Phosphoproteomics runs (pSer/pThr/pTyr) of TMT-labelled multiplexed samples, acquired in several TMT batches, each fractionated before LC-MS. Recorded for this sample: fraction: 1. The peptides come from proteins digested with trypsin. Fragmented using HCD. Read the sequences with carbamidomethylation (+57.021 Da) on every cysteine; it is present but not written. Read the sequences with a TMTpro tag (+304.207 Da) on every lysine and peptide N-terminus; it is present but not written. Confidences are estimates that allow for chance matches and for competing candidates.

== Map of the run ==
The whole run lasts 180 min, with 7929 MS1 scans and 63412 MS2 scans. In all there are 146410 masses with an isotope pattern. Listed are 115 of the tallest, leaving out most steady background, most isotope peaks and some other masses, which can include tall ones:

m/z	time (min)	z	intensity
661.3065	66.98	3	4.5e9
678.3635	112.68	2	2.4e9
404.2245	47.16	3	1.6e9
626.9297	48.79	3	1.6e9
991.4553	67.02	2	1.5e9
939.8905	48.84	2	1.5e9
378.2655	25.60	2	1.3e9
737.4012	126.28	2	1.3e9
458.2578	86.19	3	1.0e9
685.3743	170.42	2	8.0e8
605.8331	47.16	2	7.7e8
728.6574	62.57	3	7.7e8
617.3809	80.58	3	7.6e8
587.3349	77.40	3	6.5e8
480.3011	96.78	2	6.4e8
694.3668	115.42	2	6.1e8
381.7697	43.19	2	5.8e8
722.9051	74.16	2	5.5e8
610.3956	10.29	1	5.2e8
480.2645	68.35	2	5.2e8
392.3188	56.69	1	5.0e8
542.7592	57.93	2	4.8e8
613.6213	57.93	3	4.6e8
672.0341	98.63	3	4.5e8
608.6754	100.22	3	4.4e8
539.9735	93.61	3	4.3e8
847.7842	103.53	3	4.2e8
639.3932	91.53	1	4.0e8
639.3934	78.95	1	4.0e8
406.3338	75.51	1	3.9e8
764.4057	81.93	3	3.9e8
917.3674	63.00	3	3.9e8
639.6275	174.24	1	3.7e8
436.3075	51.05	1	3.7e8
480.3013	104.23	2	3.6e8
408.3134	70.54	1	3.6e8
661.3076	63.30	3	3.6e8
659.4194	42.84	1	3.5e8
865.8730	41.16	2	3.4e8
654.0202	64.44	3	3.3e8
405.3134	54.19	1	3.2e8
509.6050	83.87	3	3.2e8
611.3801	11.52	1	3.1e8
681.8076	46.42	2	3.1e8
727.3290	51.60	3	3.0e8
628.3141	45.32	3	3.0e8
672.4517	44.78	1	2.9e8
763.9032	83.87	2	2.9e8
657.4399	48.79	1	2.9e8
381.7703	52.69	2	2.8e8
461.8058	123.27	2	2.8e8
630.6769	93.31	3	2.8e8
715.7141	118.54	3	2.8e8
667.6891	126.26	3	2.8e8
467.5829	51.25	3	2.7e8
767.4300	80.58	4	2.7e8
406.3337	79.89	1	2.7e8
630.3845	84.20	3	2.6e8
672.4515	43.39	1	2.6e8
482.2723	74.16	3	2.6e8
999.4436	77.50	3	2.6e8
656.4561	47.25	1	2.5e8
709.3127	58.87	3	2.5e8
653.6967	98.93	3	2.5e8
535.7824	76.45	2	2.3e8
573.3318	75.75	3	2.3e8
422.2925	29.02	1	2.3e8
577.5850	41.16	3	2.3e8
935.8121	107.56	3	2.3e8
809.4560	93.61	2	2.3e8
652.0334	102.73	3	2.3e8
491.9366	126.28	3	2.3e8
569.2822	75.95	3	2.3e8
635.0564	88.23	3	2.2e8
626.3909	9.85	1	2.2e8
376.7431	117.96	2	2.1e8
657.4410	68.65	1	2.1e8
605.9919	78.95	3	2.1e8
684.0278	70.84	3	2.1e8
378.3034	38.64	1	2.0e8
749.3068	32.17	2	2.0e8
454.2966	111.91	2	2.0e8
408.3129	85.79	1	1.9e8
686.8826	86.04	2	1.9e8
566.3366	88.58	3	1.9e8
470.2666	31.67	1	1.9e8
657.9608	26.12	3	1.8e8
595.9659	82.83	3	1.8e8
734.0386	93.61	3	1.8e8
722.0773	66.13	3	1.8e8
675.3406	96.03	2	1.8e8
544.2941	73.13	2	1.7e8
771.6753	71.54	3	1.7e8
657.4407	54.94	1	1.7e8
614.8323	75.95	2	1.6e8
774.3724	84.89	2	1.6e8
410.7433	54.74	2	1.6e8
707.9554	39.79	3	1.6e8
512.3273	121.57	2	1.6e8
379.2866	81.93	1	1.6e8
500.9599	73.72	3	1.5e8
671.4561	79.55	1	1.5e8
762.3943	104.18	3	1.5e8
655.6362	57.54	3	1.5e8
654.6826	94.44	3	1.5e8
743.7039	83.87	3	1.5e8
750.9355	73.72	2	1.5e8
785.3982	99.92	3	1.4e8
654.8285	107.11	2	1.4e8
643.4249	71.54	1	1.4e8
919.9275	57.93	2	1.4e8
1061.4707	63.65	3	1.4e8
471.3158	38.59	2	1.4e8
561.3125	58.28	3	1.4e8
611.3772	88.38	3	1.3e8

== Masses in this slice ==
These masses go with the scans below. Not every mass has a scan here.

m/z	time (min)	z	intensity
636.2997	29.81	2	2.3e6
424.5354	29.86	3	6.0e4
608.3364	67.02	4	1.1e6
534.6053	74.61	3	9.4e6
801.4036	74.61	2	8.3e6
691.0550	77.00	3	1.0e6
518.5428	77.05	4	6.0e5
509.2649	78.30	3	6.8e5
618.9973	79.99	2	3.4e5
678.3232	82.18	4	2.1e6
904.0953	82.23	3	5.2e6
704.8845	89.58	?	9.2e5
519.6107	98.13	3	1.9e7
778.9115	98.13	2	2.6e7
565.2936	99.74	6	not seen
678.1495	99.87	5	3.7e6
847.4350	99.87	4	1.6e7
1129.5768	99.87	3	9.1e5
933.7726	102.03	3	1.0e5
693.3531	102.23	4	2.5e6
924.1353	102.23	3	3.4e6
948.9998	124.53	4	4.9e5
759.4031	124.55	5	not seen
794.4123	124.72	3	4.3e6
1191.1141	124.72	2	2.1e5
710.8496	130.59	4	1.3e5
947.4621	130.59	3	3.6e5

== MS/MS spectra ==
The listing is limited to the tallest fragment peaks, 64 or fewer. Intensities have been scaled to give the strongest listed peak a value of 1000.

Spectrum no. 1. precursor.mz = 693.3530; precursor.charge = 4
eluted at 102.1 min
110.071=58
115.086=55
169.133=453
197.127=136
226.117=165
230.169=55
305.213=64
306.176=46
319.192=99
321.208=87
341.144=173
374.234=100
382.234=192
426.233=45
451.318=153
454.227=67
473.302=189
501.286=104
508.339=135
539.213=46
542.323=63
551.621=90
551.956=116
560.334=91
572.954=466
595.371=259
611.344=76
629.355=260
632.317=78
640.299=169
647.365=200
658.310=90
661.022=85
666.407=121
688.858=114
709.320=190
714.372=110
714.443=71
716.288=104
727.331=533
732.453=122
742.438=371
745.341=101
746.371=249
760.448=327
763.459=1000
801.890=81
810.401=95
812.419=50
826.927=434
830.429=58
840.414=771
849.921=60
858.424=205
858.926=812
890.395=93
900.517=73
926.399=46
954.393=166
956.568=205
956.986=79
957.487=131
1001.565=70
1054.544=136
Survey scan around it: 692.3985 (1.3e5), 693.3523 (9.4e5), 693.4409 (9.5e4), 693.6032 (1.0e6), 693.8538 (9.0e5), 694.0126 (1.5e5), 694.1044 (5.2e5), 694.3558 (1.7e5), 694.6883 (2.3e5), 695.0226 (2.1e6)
Putative peptide: S(+79.97)VSSIPVPQDIM(+15.99)DTHPASGK (firm, 98%)
Assignments:
110.071  imm H
169.133  int PV-CO
197.127  int PV
226.117  int PQ
305.213  whole tag
341.144  int PQD
382.234  y5++
451.318  y1
454.227  int PQDI
473.302  b2-H3PO4
501.286  y7++
508.339  y2
560.334  b3-H3PO4
572.954  y13+++
595.371  y3
632.317  y9++
640.299  b3-H2O
647.365  b4-H3PO4
658.310  b3
666.407  y4
688.858  y10++
714.372  y11-CH4SO++
716.288  int PQDIM(+15.99)D
727.331  b4-H2O
745.341  b4
746.371  y11++
760.448  b5-H3PO4
763.459  y5
801.890  y12-NH3++
810.401  y12++
826.927  y13-CH4SO++
830.429  a5
840.414  b5-H2O
849.921  y13-H2O++
858.424  b5
858.926  y13++
900.517  y6
956.568  b7-H3PO4
956.986  y15++
957.487  y15++ M+1
1001.565  y7
1054.544  b7

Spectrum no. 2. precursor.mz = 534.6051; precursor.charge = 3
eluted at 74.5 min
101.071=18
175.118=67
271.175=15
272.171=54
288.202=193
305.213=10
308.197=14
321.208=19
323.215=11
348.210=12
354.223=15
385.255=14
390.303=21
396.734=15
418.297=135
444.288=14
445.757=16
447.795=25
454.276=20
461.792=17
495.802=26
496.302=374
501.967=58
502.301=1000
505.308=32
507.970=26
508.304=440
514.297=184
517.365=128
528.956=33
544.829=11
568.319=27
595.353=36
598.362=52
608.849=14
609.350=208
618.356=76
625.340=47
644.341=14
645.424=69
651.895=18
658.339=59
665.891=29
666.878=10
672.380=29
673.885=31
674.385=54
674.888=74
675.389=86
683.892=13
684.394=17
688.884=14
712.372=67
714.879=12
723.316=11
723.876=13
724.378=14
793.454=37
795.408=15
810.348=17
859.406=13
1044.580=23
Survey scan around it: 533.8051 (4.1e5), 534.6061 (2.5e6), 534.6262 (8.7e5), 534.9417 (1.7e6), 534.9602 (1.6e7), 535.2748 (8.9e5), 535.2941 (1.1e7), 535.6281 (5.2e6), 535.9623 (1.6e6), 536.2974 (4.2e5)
Putative peptide: IVQM(+15.99)SGNS(+79.97)LPR (firm, 98%)
Assignments:
101.071  imm Q
175.118  y1
272.171  y2
305.213  whole tag
385.255  y3
390.303  a1
418.297  b1
454.276  y4-H3PO4
517.365  b2
568.319  y5-H3PO4
625.340  y6-H3PO4
645.424  b3
712.372  y7-H3PO4
723.316  y6
810.348  y7
859.406  y8-H3PO4

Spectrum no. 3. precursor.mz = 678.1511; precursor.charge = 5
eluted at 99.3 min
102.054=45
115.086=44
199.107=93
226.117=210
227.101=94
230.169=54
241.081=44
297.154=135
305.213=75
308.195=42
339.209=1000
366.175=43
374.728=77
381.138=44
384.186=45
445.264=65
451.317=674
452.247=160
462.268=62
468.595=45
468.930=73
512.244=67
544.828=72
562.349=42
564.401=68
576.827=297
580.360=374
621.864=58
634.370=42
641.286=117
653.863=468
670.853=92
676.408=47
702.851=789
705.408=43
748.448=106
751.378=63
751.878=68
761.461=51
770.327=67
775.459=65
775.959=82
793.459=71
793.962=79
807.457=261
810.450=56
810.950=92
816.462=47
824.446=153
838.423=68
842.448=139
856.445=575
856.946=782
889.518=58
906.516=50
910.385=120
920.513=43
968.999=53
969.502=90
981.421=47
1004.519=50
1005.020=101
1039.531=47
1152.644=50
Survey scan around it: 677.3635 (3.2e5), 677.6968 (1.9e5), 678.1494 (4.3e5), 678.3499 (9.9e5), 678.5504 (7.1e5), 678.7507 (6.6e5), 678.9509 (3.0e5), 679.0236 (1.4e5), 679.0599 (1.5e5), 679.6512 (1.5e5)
Putative peptide: M(+15.99)PALRPPS(+79.97)PGPPLPQASQEEGTAPEK (good, 95%)
Assignments:
102.054  imm E
199.107  int PE-CO
226.117  int PQ
227.101  int PE
297.154  int PQA
305.213  whole tag
308.195  int PPL
339.209  y3++
374.728  y4++
384.186  int PQAS
445.264  b5++
451.317  y1
452.247  b1
462.268  int PGPPL
512.244  int PQASQ
562.349  y2-H2O
576.827  b8-H3PO4++
580.360  y2
641.286  int PQASQE
653.863  b10-H3PO4++
702.851  b10++
748.448  y4
751.378  b11++
751.878  b11++ M+1
807.457  b13-H3PO4++
838.423  y13++
856.445  b13++
856.946  b13++ M+1
889.518  b5
906.516  y6
968.999  b15++
969.502  b15++ M+1
1004.519  b16++
1005.020  b16++ M+1
1039.531  b17-NH3++
1152.644  b8-H3PO4

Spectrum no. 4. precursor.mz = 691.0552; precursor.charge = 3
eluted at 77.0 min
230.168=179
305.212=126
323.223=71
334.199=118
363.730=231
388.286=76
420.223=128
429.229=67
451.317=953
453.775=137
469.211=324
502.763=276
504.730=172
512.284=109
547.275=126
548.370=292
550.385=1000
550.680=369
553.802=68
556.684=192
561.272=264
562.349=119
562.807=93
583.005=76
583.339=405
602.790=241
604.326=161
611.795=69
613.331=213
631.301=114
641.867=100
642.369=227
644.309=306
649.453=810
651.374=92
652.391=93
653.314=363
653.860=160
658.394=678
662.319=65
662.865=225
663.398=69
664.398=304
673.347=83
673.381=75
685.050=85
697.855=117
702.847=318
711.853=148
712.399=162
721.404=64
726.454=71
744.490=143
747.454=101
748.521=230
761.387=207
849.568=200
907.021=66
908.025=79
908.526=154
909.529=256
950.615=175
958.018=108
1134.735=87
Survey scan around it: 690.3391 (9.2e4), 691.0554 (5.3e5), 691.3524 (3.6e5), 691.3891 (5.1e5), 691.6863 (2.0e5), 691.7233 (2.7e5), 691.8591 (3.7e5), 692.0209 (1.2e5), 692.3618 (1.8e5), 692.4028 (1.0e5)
Putative peptide: HRS(+79.97)GDALTTVVVK (firm, 98%)
Assignments:
305.212  whole tag
334.199  b3-H3PO4++
420.223  b5-H3PO4++
451.317  y1
469.211  b5++
504.730  b6++
512.284  b7-H3PO4++
550.385  y2
561.272  b7++
562.807  b8-H3PO4++
602.790  b8-H2O++
611.795  b8++
613.331  b9-H3PO4++
649.453  y3
653.314  b9-H2O++
658.394  prec-H3PO4+++
662.319  b9++
662.865  b10-H3PO4++
685.050  prec-H2O+++
702.847  b10-H2O++
711.853  b10++
712.399  b11-H3PO4++
748.521  y4
761.387  b11++
849.568  y5
950.615  y6
1134.735  y8

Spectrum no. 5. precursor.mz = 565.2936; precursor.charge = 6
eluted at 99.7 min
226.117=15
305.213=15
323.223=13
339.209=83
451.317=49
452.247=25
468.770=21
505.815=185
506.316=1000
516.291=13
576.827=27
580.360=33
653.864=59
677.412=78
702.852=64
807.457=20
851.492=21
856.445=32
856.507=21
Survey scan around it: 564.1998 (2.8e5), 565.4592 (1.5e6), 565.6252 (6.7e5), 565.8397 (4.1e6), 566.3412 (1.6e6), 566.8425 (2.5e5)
Same neutral mass as scan 3, in a different charge state and at about the same time. Recurring here: that scan's b1, b10++, b13++, y1, y2 and y3++.
Putative peptide: M(+15.99)PALRPPS(+79.97)PGPPLPQASQEEGTAPEK (fair, 80%)
Assignments:
305.213  whole tag
339.209  y3++
451.317  y1
452.247  b1
576.827  b8-H3PO4++
580.360  y2
653.864  b10-H3PO4++
677.412  y3
702.852  b10++
807.457  b13-H3PO4++
856.445  b13++

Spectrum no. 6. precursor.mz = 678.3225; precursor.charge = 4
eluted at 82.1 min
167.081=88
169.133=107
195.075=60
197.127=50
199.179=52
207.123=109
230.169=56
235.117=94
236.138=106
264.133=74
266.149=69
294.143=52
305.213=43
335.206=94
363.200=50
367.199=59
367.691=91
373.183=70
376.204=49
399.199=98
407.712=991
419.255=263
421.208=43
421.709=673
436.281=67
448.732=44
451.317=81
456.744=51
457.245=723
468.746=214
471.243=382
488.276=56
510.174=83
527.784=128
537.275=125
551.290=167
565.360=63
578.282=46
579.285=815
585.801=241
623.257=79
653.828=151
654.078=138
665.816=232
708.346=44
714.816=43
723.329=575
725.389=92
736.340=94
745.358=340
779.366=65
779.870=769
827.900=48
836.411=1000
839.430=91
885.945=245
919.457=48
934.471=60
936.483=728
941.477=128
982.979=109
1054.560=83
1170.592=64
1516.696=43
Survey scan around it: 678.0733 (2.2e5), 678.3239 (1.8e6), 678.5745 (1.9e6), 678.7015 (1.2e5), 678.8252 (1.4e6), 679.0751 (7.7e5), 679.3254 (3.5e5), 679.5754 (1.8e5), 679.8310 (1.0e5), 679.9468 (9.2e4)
Putative peptide: NCPS(+79.97)PVLIDCPHPNCNK (firm, 98%)
Assignments:
169.133  int PV-CO
197.127  int PV
207.123  int PH-CO
235.117  int PH
305.213  whole tag
363.200  y3++
419.255  b1
451.317  y1
468.746  y5++
510.174  int DCPH
537.275  y6++
551.290  a2
565.360  y2
579.285  b2
585.801  y7++
653.828  prec-H3PO4++++
654.078  prec-H3PO4++++ M+1
665.816  y8++
714.816  y9-NH3++
723.329  y9++
725.389  y3
745.358  b4-H3PO4
779.870  y10++
827.900  y11-NH3++
836.411  y11++
839.430  y4
885.945  y12++
919.457  y5-NH3
934.471  y13++
936.483  y5
941.477  b6-H3PO4
1054.560  b7-H3PO4
1170.592  y7

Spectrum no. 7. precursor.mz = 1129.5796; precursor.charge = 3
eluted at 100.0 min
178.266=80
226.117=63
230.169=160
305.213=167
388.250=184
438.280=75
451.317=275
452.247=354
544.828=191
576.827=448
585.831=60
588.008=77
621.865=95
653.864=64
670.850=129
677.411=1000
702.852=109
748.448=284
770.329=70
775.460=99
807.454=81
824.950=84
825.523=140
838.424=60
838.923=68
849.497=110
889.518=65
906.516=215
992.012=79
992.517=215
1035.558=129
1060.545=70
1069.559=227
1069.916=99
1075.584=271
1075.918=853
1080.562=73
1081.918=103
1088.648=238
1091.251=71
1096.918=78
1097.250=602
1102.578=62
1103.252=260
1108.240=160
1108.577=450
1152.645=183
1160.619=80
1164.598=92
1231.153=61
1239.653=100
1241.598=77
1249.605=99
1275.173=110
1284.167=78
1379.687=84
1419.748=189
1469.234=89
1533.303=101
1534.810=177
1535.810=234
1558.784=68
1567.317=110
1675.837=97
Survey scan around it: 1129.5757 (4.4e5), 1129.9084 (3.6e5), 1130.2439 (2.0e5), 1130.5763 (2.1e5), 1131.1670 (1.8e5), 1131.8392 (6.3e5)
The same neutral mass as scan 3, at another charge. The peaks in common include scan 3's b1, b5, b10++, y1, y4, y6 and y13++.
Putative peptide: M(+15.99)PALRPPS(+79.97)PGPPLPQASQEEGTAPEK (good, 95%)
Assignments:
305.213  whole tag
438.280  int PALR
451.317  y1
452.247  b1
576.827  b8-H3PO4++
653.864  b10-H3PO4++
677.411  y3
702.852  b10++
748.448  y4
807.454  b13-H3PO4++
825.523  b5-CH4SO
838.424  y13++
838.923  y13++ M+1
849.497  y5
889.518  b5
906.516  y6
992.012  y16++
1035.558  y7
1060.545  y18-NH3++
1096.918  prec-H3PO4+++
1108.240  prec-CH4SO+++
1108.577  prec-CH4SO+++ M+1
1152.645  b8-H3PO4
1164.598  y8
1249.605  y21++
1379.687  y10
1534.810  b12-CH4SO
1535.810  b12-CH4SO M+1
1675.837  y13

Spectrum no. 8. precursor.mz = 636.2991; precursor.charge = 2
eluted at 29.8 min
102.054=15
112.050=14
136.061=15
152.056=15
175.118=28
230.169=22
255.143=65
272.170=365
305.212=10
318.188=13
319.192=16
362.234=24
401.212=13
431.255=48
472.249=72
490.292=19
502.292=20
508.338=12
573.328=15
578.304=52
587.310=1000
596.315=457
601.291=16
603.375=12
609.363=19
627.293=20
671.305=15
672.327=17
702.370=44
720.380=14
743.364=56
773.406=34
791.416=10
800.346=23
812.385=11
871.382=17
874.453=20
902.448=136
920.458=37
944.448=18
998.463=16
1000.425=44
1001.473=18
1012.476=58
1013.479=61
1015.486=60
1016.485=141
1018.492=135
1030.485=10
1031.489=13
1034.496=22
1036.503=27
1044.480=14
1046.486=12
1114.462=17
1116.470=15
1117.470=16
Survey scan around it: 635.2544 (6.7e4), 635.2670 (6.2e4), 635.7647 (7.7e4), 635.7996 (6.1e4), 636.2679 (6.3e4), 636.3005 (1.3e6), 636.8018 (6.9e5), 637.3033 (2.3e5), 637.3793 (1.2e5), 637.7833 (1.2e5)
Putative peptide: GS(+79.97)AAEAEPR (firm, 99%)
Assignments:
102.054  imm E
175.118  y1
255.143  y2-NH3
272.170  y2
305.212  whole tag
362.234  b1
401.212  y3
431.255  b2-H3PO4
472.249  y4
502.292  b3-H3PO4
573.328  b4-H3PO4
587.310  prec-H3PO4++
601.291  y5
627.293  prec-H2O++
671.305  b4
672.327  y6
702.370  b5-H3PO4
743.364  y7
773.406  b6-H3PO4
800.346  b5
812.385  y8-H3PO4
871.382  b6
902.448  b7-H3PO4
1000.425  b7

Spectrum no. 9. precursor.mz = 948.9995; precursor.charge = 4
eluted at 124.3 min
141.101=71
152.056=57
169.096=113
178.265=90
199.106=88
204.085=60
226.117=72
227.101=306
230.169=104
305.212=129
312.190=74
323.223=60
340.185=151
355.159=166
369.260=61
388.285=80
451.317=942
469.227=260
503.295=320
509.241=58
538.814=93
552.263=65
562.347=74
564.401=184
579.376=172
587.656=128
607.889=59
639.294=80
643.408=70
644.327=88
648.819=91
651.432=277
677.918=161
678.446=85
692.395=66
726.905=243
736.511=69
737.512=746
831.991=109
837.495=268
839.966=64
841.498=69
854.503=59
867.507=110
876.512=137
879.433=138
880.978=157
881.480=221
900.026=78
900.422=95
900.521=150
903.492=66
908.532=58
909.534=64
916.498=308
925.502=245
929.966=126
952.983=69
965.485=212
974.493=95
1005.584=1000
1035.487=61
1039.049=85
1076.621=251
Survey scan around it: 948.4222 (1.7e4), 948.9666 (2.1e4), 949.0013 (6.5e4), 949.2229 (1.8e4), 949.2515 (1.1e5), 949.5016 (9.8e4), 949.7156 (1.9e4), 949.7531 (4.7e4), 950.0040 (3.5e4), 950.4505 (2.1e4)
Putative peptide: KPPS(+79.97)TLAS(+79.97)PQTAPEIETSIAPAGESIK (tentative, 60%); alternatively KPPST(+79.97)LAS(+79.97)PQTAPEIETSIAPAGESIK (speculative, 30%)
Localization is not certain.
Assignments (best match):
141.101  int AP-CO
169.096  int AP
199.106  int PE-CO
226.117  int PQ
227.101  int PE
305.212  whole tag
340.185  int PEI
355.159  int PAGE
369.260  b1++
451.317  y1
469.227  int PEIE
503.295  y7++
538.814  y8++
564.401  y2
607.889  b6-H3PO4++
643.408  b7-H3PO4++
651.432  y3
692.395  b7++
726.905  b8-H3PO4++
737.512  b1
837.495  y5
908.532  y6
909.534  y6 M+1
925.502  b12-H3PO4++
929.966  b11-H2O++
965.485  b12-H2O++
974.493  b12++
1005.584  y7
1076.621  y8

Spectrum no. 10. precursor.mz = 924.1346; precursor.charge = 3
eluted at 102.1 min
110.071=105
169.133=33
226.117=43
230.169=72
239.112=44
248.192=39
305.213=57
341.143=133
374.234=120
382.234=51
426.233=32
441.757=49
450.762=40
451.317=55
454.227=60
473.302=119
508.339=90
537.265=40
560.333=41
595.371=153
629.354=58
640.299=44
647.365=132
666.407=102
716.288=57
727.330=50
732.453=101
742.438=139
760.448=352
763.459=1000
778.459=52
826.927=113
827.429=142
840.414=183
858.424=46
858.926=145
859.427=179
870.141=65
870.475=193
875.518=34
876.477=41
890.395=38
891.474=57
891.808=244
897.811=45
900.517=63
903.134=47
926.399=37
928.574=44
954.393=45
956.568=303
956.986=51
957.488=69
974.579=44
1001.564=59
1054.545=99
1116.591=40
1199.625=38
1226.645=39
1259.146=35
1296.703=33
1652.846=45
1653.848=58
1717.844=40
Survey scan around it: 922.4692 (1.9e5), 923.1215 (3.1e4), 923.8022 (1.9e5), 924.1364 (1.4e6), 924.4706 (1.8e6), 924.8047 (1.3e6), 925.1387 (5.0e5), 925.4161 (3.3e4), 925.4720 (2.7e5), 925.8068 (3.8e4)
The same neutral mass as scan 1, in a different charge state and at about the same time. Recurring here: scan 1's y3, y4, y5, y5++, y6, y7, y13++ and y15++.
Putative peptide: S(+79.97)VSSIPVPQDIM(+15.99)DTHPASGK (good, 95%)
Assignments:
110.071  imm H
226.117  int PQ
239.112  int TH
305.213  whole tag
341.143  int PQD
382.234  y5++
441.757  y6-H2O++
450.762  y6++
451.317  y1
454.227  int PQDI
473.302  b2-H3PO4
508.339  y2
537.265  int PVPQD
560.333  b3-H3PO4
595.371  y3
640.299  b3-H2O
647.365  b4-H3PO4
666.407  y4
716.288  int PQDIM(+15.99)D
727.330  b4-H2O
760.448  b5-H3PO4
763.459  y5
826.927  y13-CH4SO++
827.429  y13-CH4SO++ M+1
840.414  b5-H2O
858.424  b5
858.926  y13++
859.427  y13++ M+1
891.474  prec-H3PO4+++
900.517  y6
956.568  b7-H3PO4
956.986  y15++
957.488  y15++ M+1
1001.564  y7
1054.545  b7
1116.591  y8
1199.625  y9-CH4SO
1296.703  b10-H3PO4
1652.846  y13-CH4SO
1653.848  y13-CH4SO M+1

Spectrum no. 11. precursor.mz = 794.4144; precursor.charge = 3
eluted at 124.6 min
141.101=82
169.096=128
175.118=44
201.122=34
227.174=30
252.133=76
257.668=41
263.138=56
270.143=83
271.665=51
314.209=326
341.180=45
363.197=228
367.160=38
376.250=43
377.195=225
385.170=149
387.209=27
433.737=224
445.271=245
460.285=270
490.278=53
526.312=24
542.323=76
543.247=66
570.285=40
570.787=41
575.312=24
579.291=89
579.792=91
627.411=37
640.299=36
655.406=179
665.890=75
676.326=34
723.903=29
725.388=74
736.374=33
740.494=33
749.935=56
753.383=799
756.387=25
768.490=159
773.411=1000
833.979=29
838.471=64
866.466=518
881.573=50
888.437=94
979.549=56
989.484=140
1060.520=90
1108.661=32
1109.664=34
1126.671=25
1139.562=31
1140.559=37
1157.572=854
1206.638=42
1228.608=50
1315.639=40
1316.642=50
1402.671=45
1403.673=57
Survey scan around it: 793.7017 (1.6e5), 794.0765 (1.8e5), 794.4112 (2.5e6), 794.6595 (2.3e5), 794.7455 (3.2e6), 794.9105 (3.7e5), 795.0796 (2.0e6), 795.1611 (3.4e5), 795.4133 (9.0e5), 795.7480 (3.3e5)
Putative peptide: AS(+79.97)PLLLSSAPATDPTDAITR (firm, 99%)
Assignments:
141.101  int AP-CO
169.096  int AP
175.118  y1
201.122  int LS
227.174  int LL
252.133  int PAT-H2O
270.143  int PAT
341.180  int APAT
376.250  b1
385.170  int PATD
387.209  y7++
445.271  b2-H3PO4
460.285  y4
542.323  b3-H3PO4
543.247  b2
570.285  y11-H2O++
570.787  y11-H2O++ M+1
575.312  y5
579.291  y11++
579.792  y11++ M+1
640.299  b3
655.406  b4-H3PO4
725.388  a4
753.383  b4
756.387  y7-NH3
768.490  b5-H3PO4
773.411  y7
838.471  a5
866.466  b5
881.573  b6-H3PO4
888.437  y8
979.549  b6
989.484  y9
1060.520  y10
1126.671  b9-H3PO4
1139.562  y11-H2O
1140.559  y11-H2O M+1
1157.572  y11
1206.638  b9-H2O
1228.608  y12
1315.639  y13
1316.642  y13 M+1
1402.671  y14
1403.673  y14 M+1

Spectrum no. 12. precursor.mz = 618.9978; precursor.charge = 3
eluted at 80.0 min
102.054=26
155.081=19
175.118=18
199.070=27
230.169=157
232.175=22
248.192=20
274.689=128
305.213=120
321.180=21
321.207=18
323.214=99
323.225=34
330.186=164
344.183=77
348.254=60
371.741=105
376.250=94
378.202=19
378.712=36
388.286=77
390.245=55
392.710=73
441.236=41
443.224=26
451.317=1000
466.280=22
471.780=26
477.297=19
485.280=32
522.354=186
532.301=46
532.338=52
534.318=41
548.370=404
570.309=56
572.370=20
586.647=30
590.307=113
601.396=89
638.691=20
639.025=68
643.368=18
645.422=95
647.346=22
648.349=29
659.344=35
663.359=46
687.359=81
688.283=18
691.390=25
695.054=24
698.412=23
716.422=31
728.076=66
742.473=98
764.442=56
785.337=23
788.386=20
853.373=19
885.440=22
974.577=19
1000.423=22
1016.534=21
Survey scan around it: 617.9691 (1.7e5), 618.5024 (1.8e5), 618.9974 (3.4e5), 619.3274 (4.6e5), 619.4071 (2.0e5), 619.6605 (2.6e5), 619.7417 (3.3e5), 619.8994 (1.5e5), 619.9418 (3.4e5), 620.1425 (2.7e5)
Putative peptide: GTS(+79.97)PGSELPPPK (good, 85%); alternatively GTSPGS(+79.97)ELPPPK (speculative, 5%); alternatively GT(+79.97)SPGSELPPPK (speculative, 5%)
Localization is not certain.
Assignments (best match):
102.054  imm E
155.081  int PG
274.689  y2++
305.213  whole tag
323.214  y3++
371.741  y4++
451.317  y1
532.301  b3-H3PO4
548.370  y2
645.422  y3
742.473  y4
853.373  b6-H2O
1000.423  b7

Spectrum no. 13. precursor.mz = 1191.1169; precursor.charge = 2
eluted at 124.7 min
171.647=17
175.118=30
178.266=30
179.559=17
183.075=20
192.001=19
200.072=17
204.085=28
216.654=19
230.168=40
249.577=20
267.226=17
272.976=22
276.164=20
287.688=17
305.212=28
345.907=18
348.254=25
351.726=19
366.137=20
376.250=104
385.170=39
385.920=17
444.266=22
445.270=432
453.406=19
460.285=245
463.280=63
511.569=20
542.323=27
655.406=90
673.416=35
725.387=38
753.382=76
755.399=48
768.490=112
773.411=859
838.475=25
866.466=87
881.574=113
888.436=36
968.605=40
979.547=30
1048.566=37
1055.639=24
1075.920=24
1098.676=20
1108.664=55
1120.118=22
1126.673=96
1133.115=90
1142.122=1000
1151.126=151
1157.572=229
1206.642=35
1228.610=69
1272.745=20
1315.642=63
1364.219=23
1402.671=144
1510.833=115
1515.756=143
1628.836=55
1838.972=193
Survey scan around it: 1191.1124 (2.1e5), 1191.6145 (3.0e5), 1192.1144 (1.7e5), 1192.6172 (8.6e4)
Same neutral mass as scan 11, in a different charge state and at about the same time. Shared peaks include that scan's y1, y4, y7, y8, y11, y12, y13 and y14.
Putative peptide: AS(+79.97)PLLLSSAPATDPTDAITR (firm, 99%)
Assignments:
175.118  y1
276.164  y2
305.212  whole tag
348.254  a1
376.250  b1
385.170  int PATD
445.270  b2-H3PO4
460.285  y4
542.323  b3-H3PO4
655.406  b4-H3PO4
725.387  a4
753.382  b4
755.399  y7-H2O
768.490  b5-H3PO4
773.411  y7
838.475  a5
866.466  b5
881.574  b6-H3PO4
888.436  y8
968.605  b7-H3PO4
979.547  b6
1048.566  b7-H2O
1055.639  b8-H3PO4
1126.673  b9-H3PO4
1142.122  prec-H3PO4++
1157.572  y11
1206.642  b9-H2O
1228.610  y12
1315.642  y13
1402.671  y14
1510.833  b13-H3PO4
1515.756  y15
1628.836  y16
1838.972  y18

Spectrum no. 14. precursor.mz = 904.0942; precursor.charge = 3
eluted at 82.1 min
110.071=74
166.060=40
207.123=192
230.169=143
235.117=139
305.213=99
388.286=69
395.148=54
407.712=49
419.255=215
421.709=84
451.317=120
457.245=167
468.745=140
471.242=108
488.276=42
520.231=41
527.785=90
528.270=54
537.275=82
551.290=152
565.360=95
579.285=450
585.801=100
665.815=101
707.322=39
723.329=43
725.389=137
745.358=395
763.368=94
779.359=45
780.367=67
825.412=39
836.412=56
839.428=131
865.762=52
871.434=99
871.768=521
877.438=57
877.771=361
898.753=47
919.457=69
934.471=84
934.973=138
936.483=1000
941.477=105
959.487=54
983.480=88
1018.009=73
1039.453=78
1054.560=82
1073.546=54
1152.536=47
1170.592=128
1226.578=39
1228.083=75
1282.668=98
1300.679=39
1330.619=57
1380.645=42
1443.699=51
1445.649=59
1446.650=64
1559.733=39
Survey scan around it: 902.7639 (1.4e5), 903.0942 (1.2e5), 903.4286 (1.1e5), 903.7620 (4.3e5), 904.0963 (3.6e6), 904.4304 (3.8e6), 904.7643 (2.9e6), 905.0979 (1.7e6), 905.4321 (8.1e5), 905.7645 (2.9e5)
The same neutral mass as scan 6, in a different charge state and at about the same time. The peaks in common include scan 6's y5++, y6++, y7, y7++, y8++, y9++, y11++ and y13++.
Putative peptide: NCPS(+79.97)PVLIDCPHPNCNK (firm, 98%)
Assignments:
110.071  imm H
207.123  int PH-CO
235.117  int PH
305.213  whole tag
395.148  int CPH
419.255  b1
451.317  y1
468.745  y5++
537.275  y6++
551.290  a2
565.360  y2
579.285  b2
585.801  y7++
665.815  y8++
723.329  y9++
725.389  y3
745.358  b4-H3PO4
836.412  y11++
839.428  y4
871.434  prec-H3PO4+++
877.438  y12-NH3++
919.457  y5-NH3
934.471  y13++
934.973  y13++ M+1
936.483  y5
941.477  b6-H3PO4
1039.453  b6
1054.560  b7-H3PO4
1073.546  y6
1152.536  b7
1170.592  y7
1282.668  b9-H3PO4
1330.619  y8
1380.645  b9
1445.649  y9
1446.650  y9 M+1

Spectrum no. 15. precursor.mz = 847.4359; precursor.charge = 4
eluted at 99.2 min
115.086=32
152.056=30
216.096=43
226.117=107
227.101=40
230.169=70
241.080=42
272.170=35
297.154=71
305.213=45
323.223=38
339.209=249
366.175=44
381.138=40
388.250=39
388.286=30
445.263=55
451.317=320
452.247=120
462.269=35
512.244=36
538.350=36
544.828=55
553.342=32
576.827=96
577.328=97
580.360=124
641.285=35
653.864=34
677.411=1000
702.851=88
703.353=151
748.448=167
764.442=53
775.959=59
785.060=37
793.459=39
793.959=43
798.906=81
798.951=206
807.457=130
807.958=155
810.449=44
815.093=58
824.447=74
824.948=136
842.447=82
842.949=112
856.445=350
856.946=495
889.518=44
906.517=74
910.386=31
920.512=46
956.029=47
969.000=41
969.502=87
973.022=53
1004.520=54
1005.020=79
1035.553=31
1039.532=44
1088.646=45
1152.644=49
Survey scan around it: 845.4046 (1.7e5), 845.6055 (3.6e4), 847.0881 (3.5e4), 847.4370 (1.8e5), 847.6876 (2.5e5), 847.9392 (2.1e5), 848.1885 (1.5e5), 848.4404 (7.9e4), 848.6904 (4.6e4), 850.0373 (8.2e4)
The same neutral mass as scan 7, at another charge. Shared peaks include that scan's b1, b5, b10++, y1, y3, y4, y6 and y7.
Putative peptide: M(+15.99)PALRPPS(+79.97)PGPPLPQASQEEGTAPEK (good, 95%)
Assignments:
216.096  int SQ
226.117  int PQ
227.101  int PE
297.154  int PQA
305.213  whole tag
339.209  y3++
445.263  b5++
451.317  y1
452.247  b1
462.269  int PGPPL
512.244  int PQASQ
576.827  b8-H3PO4++
577.328  b8-H3PO4++ M+1
580.360  y2
641.285  int PQASQE
653.864  b10-H3PO4++
677.411  y3
702.851  b10++
703.353  b10++ M+1
748.448  y4
807.457  b13-H3PO4++
807.958  b13-H3PO4++ M+1
856.445  b13++
856.946  b13++ M+1
889.518  b5
906.517  y6
969.000  b15++
969.502  b15++ M+1
1004.520  b16++
1005.020  b16++ M+1
1035.553  y7
1152.644  b8-H3PO4

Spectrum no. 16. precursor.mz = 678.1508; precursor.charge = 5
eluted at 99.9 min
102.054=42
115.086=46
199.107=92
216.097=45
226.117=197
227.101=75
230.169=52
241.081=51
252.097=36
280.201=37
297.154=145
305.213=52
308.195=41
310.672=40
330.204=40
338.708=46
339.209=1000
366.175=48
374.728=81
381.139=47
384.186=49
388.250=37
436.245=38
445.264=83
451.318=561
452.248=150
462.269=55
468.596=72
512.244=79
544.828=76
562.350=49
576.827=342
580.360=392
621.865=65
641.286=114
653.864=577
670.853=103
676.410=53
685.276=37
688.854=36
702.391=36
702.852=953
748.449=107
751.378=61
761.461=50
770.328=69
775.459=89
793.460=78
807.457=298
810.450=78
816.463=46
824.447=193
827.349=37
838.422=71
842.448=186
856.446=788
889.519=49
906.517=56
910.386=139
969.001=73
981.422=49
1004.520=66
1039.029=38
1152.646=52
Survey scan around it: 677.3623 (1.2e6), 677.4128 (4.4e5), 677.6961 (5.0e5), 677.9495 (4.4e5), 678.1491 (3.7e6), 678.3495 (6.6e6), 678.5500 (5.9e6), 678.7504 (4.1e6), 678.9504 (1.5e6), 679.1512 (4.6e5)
Same neutral mass as scan 7, at another charge and at about the same time. The peaks in common include that scan's b1, b5, b10++, y1, y4, y6 and y13++.
Putative peptide: M(+15.99)PALRPPS(+79.97)PGPPLPQASQEEGTAPEK (good, 95%)
Assignments:
102.054  imm E
199.107  int PE-CO
216.097  int SQ
226.117  int PQ
227.101  int PE
297.154  int PQA
305.213  whole tag
308.195  int PPL
330.204  y3-H2O++
339.209  y3++
374.728  y4++
384.186  int PQAS
445.264  b5++
451.318  y1
452.248  b1
462.269  int PGPPL
512.244  int PQASQ
562.350  y2-H2O
576.827  b8-H3PO4++
580.360  y2
641.286  int PQASQE
653.864  b10-H3PO4++
702.391  b11-H3PO4++
702.852  b10++
748.449  y4
751.378  b11++
807.457  b13-H3PO4++
838.422  y13++
856.446  b13++
889.519  b5
906.517  y6
969.001  b15++
1004.520  b16++
1039.029  b17-H2O++
1152.646  b8-H3PO4

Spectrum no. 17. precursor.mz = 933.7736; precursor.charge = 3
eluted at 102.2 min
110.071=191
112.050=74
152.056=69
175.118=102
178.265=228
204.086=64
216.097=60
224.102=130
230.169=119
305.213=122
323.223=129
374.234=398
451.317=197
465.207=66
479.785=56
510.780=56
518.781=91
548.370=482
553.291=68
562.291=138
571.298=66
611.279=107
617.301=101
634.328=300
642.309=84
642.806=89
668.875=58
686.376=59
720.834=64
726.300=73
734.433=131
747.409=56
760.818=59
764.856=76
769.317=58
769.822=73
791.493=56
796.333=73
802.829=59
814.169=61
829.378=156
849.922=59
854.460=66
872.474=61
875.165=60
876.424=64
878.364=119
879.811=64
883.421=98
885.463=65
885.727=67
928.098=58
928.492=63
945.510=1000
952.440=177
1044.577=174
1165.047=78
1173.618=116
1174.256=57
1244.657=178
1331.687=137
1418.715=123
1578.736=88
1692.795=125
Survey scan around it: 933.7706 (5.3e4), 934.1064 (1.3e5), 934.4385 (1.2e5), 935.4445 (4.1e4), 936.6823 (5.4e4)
Putative peptide: S(+79.97)PTNVSHNCSSAEVPTLPFSGAR (firm, 99%)
Assignments:
110.071  imm H
175.118  y1
216.097  int TN
305.213  whole tag
562.291  b8-H3PO4++
611.279  b8++
617.301  y6-NH3
634.328  y6
642.309  a3
686.376  b4-H3PO4
726.300  b10-NH3++
747.409  y7
764.856  b12-H3PO4++
769.317  b11-H2O++
769.822  b11-H2O++ M+1
829.378  b13-H3PO4++
872.474  b6-H3PO4
878.364  b13++
883.421  b5
928.098  prec-NH3+++
945.510  y9
952.440  b6-H2O
1044.577  y10
1173.618  y11
1244.657  y12
1331.687  y13
1418.715  y14
1578.736  y15
1692.795  y16

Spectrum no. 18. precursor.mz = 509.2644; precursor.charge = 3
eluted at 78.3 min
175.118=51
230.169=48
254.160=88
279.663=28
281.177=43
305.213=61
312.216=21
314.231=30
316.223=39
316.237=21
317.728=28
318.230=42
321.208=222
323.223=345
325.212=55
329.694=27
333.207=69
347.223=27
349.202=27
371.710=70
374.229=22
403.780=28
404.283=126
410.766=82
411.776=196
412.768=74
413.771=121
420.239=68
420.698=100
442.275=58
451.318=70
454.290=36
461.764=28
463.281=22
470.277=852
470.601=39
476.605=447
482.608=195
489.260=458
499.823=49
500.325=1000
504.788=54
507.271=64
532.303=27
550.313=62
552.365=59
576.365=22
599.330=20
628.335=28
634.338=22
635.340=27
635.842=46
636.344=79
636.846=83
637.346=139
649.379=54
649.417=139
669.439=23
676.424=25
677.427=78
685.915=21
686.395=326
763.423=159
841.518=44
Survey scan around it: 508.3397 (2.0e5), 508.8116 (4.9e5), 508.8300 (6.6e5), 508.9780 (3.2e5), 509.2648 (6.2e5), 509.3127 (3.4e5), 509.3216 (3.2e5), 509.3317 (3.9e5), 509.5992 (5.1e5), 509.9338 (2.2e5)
Putative peptide: DS(+79.97)PRPFPLGR (good, 95%)
Assignments:
175.118  y1
305.213  whole tag
371.710  b4-H3PO4++
420.239  b1
420.698  b4++
442.275  y4
461.764  y8-NH3++
470.277  y8++
476.605  prec-H3PO4+++
489.260  b2-H3PO4
504.788  y9-H3PO4++
686.395  y6

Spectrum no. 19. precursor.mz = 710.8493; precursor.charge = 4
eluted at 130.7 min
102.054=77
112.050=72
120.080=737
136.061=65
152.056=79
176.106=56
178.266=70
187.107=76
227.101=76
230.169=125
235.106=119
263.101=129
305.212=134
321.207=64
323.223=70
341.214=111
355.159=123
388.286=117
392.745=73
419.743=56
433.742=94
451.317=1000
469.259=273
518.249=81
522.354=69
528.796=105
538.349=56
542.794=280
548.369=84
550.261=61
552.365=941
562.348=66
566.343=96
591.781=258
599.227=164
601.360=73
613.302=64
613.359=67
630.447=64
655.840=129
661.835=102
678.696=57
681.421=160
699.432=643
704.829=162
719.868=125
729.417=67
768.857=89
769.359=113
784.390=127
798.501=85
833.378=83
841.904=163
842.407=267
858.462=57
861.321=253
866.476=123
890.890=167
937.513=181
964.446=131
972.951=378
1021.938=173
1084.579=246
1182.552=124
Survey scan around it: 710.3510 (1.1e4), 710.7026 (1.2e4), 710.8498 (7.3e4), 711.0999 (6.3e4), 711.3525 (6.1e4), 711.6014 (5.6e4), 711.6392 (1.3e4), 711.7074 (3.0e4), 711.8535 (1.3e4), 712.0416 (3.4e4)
Putative peptide: NLS(+79.97)QHAFPEQEDFDVFTK (good, 95%)
Assignments:
102.054  imm E
120.080  imm F
227.101  int PE
235.106  int DF-CO
263.101  int DF
305.212  whole tag
341.214  y3-H2O++
355.159  int PEQ
433.742  b5-H3PO4++
451.317  y1
469.259  b6-H3PO4++
518.249  b6++
542.794  b7-H3PO4++
552.365  y2
591.781  b7++
599.227  int PEQED
601.360  b3-H3PO4
655.840  b9-H3PO4++
681.421  y3-H2O
699.432  y3
704.829  b9++
719.868  b10-H3PO4++
729.417  b4-H3PO4
768.857  b10++
769.359  b10++ M+1
784.390  b11-H3PO4++
798.501  y4
833.378  b11++
841.904  b12-H3PO4++
842.407  b12-H3PO4++ M+1
866.476  b5-H3PO4
890.890  b12++
937.513  b6-H3PO4
964.446  b5
972.951  b14-H3PO4++
1021.938  b14++
1084.579  b7-H3PO4
1182.552  b7

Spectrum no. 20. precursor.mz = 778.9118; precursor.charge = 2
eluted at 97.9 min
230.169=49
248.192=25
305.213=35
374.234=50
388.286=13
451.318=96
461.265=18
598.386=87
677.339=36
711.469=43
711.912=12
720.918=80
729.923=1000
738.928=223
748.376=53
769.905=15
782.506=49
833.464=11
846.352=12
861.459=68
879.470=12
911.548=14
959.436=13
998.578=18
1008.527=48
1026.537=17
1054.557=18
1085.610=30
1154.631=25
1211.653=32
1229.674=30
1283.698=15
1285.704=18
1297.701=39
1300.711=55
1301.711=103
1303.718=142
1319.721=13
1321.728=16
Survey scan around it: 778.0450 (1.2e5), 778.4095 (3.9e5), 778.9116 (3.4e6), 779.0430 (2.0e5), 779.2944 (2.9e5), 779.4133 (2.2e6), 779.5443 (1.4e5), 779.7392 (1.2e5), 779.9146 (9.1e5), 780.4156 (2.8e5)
Putative peptide: S(+79.97)SSEALFK (firm, 98%)
Assignments:
305.213  whole tag
451.318  y1
461.265  b2-H3PO4
598.386  y2
677.339  b4-H3PO4
711.469  y3
729.923  prec-H3PO4++
748.376  b5-H3PO4
769.905  prec-H2O++
782.506  y4
846.352  b5
861.459  b6-H3PO4
911.548  y5
959.436  b6
998.578  y6
1008.527  b7-H3PO4
1085.610  y7

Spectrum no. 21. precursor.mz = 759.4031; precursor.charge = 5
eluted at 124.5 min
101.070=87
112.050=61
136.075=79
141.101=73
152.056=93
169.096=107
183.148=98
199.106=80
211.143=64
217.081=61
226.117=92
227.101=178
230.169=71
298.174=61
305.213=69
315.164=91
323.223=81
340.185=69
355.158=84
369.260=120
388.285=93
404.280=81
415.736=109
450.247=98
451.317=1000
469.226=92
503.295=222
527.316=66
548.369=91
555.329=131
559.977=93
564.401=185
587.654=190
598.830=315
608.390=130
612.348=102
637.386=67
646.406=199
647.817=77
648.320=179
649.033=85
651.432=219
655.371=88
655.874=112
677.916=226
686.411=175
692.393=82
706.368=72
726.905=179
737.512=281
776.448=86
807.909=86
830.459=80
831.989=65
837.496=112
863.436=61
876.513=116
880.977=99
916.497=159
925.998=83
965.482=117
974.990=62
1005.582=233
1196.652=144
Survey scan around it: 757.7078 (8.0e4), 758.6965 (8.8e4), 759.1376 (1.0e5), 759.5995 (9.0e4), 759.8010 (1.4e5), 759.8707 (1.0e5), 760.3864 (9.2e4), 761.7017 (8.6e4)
Putative peptide: KPPS(+79.97)TLAS(+79.97)PQTAPEIETSIAPAGESIK (tentative, 50%); alternatively KPPST(+79.97)LAS(+79.97)PQTAPEIETSIAPAGESIK (speculative, 30%)
Localization is not certain.
Assignments (best match):
101.070  imm Q
226.117  int PAG
305.213  whole tag
340.185  int PEI
355.158  int PAGE
369.260  b1++
451.317  y1
469.226  int PEIE
503.295  y7++
564.401  y2
651.432  y3
692.393  b7++
726.905  b8-H3PO4++
737.512  b1
837.496  y5
965.482  b12-H2O++
1005.582  y7

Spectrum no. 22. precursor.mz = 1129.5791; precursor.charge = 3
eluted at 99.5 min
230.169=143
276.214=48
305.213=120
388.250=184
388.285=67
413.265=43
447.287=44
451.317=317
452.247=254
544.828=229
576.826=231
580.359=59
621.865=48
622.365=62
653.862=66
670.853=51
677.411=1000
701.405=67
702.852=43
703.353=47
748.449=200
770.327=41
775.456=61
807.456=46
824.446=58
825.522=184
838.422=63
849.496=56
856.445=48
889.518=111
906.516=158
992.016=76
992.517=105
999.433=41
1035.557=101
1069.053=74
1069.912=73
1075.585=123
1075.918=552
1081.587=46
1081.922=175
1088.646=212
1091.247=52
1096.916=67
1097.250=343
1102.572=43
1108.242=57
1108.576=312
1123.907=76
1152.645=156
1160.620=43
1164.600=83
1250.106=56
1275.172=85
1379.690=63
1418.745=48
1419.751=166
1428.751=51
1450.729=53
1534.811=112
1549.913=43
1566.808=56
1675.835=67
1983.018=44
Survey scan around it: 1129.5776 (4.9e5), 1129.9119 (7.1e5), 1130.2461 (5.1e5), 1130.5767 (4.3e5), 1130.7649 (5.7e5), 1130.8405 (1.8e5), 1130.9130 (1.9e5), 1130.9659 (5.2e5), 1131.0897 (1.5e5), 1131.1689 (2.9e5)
The same neutral mass as scan 15, at another charge and at about the same time. Shared peaks include that scan's b10++, b13++, y1, y2, y3, y4, y6 and y7.
Putative peptide: M(+15.99)PALRPPS(+79.97)PGPPLPQASQEEGTAPEK (firm, 98%)
Assignments:
305.213  whole tag
451.317  y1
452.247  b1
576.826  b8-H3PO4++
580.359  y2
653.862  b10-H3PO4++
677.411  y3
702.852  b10++
703.353  b10++ M+1
748.449  y4
807.456  b13-H3PO4++
825.522  b5-CH4SO
838.422  y13++
849.496  y5
856.445  b13++
889.518  b5
906.516  y6
992.016  y16++
992.517  y16++ M+1
1035.557  y7
1069.053  y18++
1096.916  prec-H3PO4+++
1108.242  prec-CH4SO+++
1123.907  prec-NH3+++
1152.645  b8-H3PO4
1164.600  y8
1379.690  y10
1450.729  y11
1534.811  b12-CH4SO
1675.835  y13
1983.018  y16

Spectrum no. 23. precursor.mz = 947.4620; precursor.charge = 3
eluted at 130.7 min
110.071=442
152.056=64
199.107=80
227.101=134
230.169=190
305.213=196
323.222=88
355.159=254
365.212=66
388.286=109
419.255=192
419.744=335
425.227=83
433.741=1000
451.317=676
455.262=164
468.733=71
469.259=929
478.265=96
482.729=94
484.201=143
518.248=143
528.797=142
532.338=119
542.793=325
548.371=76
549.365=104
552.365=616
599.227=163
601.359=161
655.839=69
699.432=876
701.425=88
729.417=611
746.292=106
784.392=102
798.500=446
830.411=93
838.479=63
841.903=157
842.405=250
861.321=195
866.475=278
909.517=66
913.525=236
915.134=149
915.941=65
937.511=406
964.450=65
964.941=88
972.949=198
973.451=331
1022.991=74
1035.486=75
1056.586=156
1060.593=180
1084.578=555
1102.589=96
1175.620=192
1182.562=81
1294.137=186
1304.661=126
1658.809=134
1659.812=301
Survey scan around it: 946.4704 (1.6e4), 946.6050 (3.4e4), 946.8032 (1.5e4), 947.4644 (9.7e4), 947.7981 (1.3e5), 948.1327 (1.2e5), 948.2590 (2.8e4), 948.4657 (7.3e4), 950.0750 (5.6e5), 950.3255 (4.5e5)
The same neutral mass as scan 19, at another charge and at about the same time. Recurring here: scan 19's b5, b6++, b7, y1, y2, y3 and y4.
Putative peptide: NLS(+79.97)QHAFPEQEDFDVFTK (firm, 99%)
Assignments:
110.071  imm H
199.107  int PE-CO
227.101  int PE
305.213  whole tag
355.159  int PEQ
419.255  b1
433.741  b5-H3PO4++
451.317  y1
469.259  b6-H3PO4++
482.729  b5++
484.201  int PEQE
518.248  b6++
532.338  b2
542.793  b7-H3PO4++
552.365  y2
599.227  int PEQED
601.359  b3-H3PO4
655.839  b9-H3PO4++
699.432  y3
729.417  b4-H3PO4
746.292  int PEQEDF
784.392  b11-H3PO4++
798.500  y4
841.903  b12-H3PO4++
842.405  b12-H3PO4++ M+1
866.475  b5-H3PO4
913.525  y5
937.511  b6-H3PO4
964.450  b5
972.949  b14-H3PO4++
973.451  b14-H3PO4++ M+1
1035.486  b6
1060.593  y6
1084.578  b7-H3PO4
1175.620  y7
1182.562  b7
1304.661  y8
1658.809  y11

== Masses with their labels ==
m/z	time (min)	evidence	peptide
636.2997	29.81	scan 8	GS(+79.97)AAEAEPR
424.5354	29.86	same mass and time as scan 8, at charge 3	GS(+79.97)AAEAEPR
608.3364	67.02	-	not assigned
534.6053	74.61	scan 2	IVQM(+15.99)SGNS(+79.97)LPR
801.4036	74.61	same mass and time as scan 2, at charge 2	IVQM(+15.99)SGNS(+79.97)LPR
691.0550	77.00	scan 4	HRS(+79.97)GDALTTVVVK
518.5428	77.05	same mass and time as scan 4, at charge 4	HRS(+79.97)GDALTTVVVK
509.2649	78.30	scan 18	DS(+79.97)PRPFPLGR
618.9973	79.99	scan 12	GTS(+79.97)PGSELPPPK (site uncertain)
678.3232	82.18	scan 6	NCPS(+79.97)PVLIDCPHPNCNK
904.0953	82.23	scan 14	NCPS(+79.97)PVLIDCPHPNCNK
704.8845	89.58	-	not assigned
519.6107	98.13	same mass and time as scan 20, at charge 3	S(+79.97)SSEALFK
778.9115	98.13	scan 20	S(+79.97)SSEALFK
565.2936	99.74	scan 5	M(+15.99)PALRPPS(+79.97)PGPPLPQASQEEGTAPEK (uncertain)
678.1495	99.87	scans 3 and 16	M(+15.99)PALRPPS(+79.97)PGPPLPQASQEEGTAPEK
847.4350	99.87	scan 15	M(+15.99)PALRPPS(+79.97)PGPPLPQASQEEGTAPEK
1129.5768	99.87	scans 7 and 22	M(+15.99)PALRPPS(+79.97)PGPPLPQASQEEGTAPEK
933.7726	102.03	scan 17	S(+79.97)PTNVSHNCSSAEVPTLPFSGAR
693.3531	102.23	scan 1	S(+79.97)VSSIPVPQDIM(+15.99)DTHPASGK
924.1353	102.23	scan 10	S(+79.97)VSSIPVPQDIM(+15.99)DTHPASGK
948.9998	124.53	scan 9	KPPS(+79.97)TLAS(+79.97)PQTAPEIETSIAPAGESIK (site uncertain)
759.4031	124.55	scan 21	KPPS(+79.97)TLAS(+79.97)PQTAPEIETSIAPAGESIK (site uncertain)
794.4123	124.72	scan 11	AS(+79.97)PLLLSSAPATDPTDAITR
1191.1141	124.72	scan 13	AS(+79.97)PLLLSSAPATDPTDAITR
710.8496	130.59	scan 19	NLS(+79.97)QHAFPEQEDFDVFTK
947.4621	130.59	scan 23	NLS(+79.97)QHAFPEQEDFDVFTK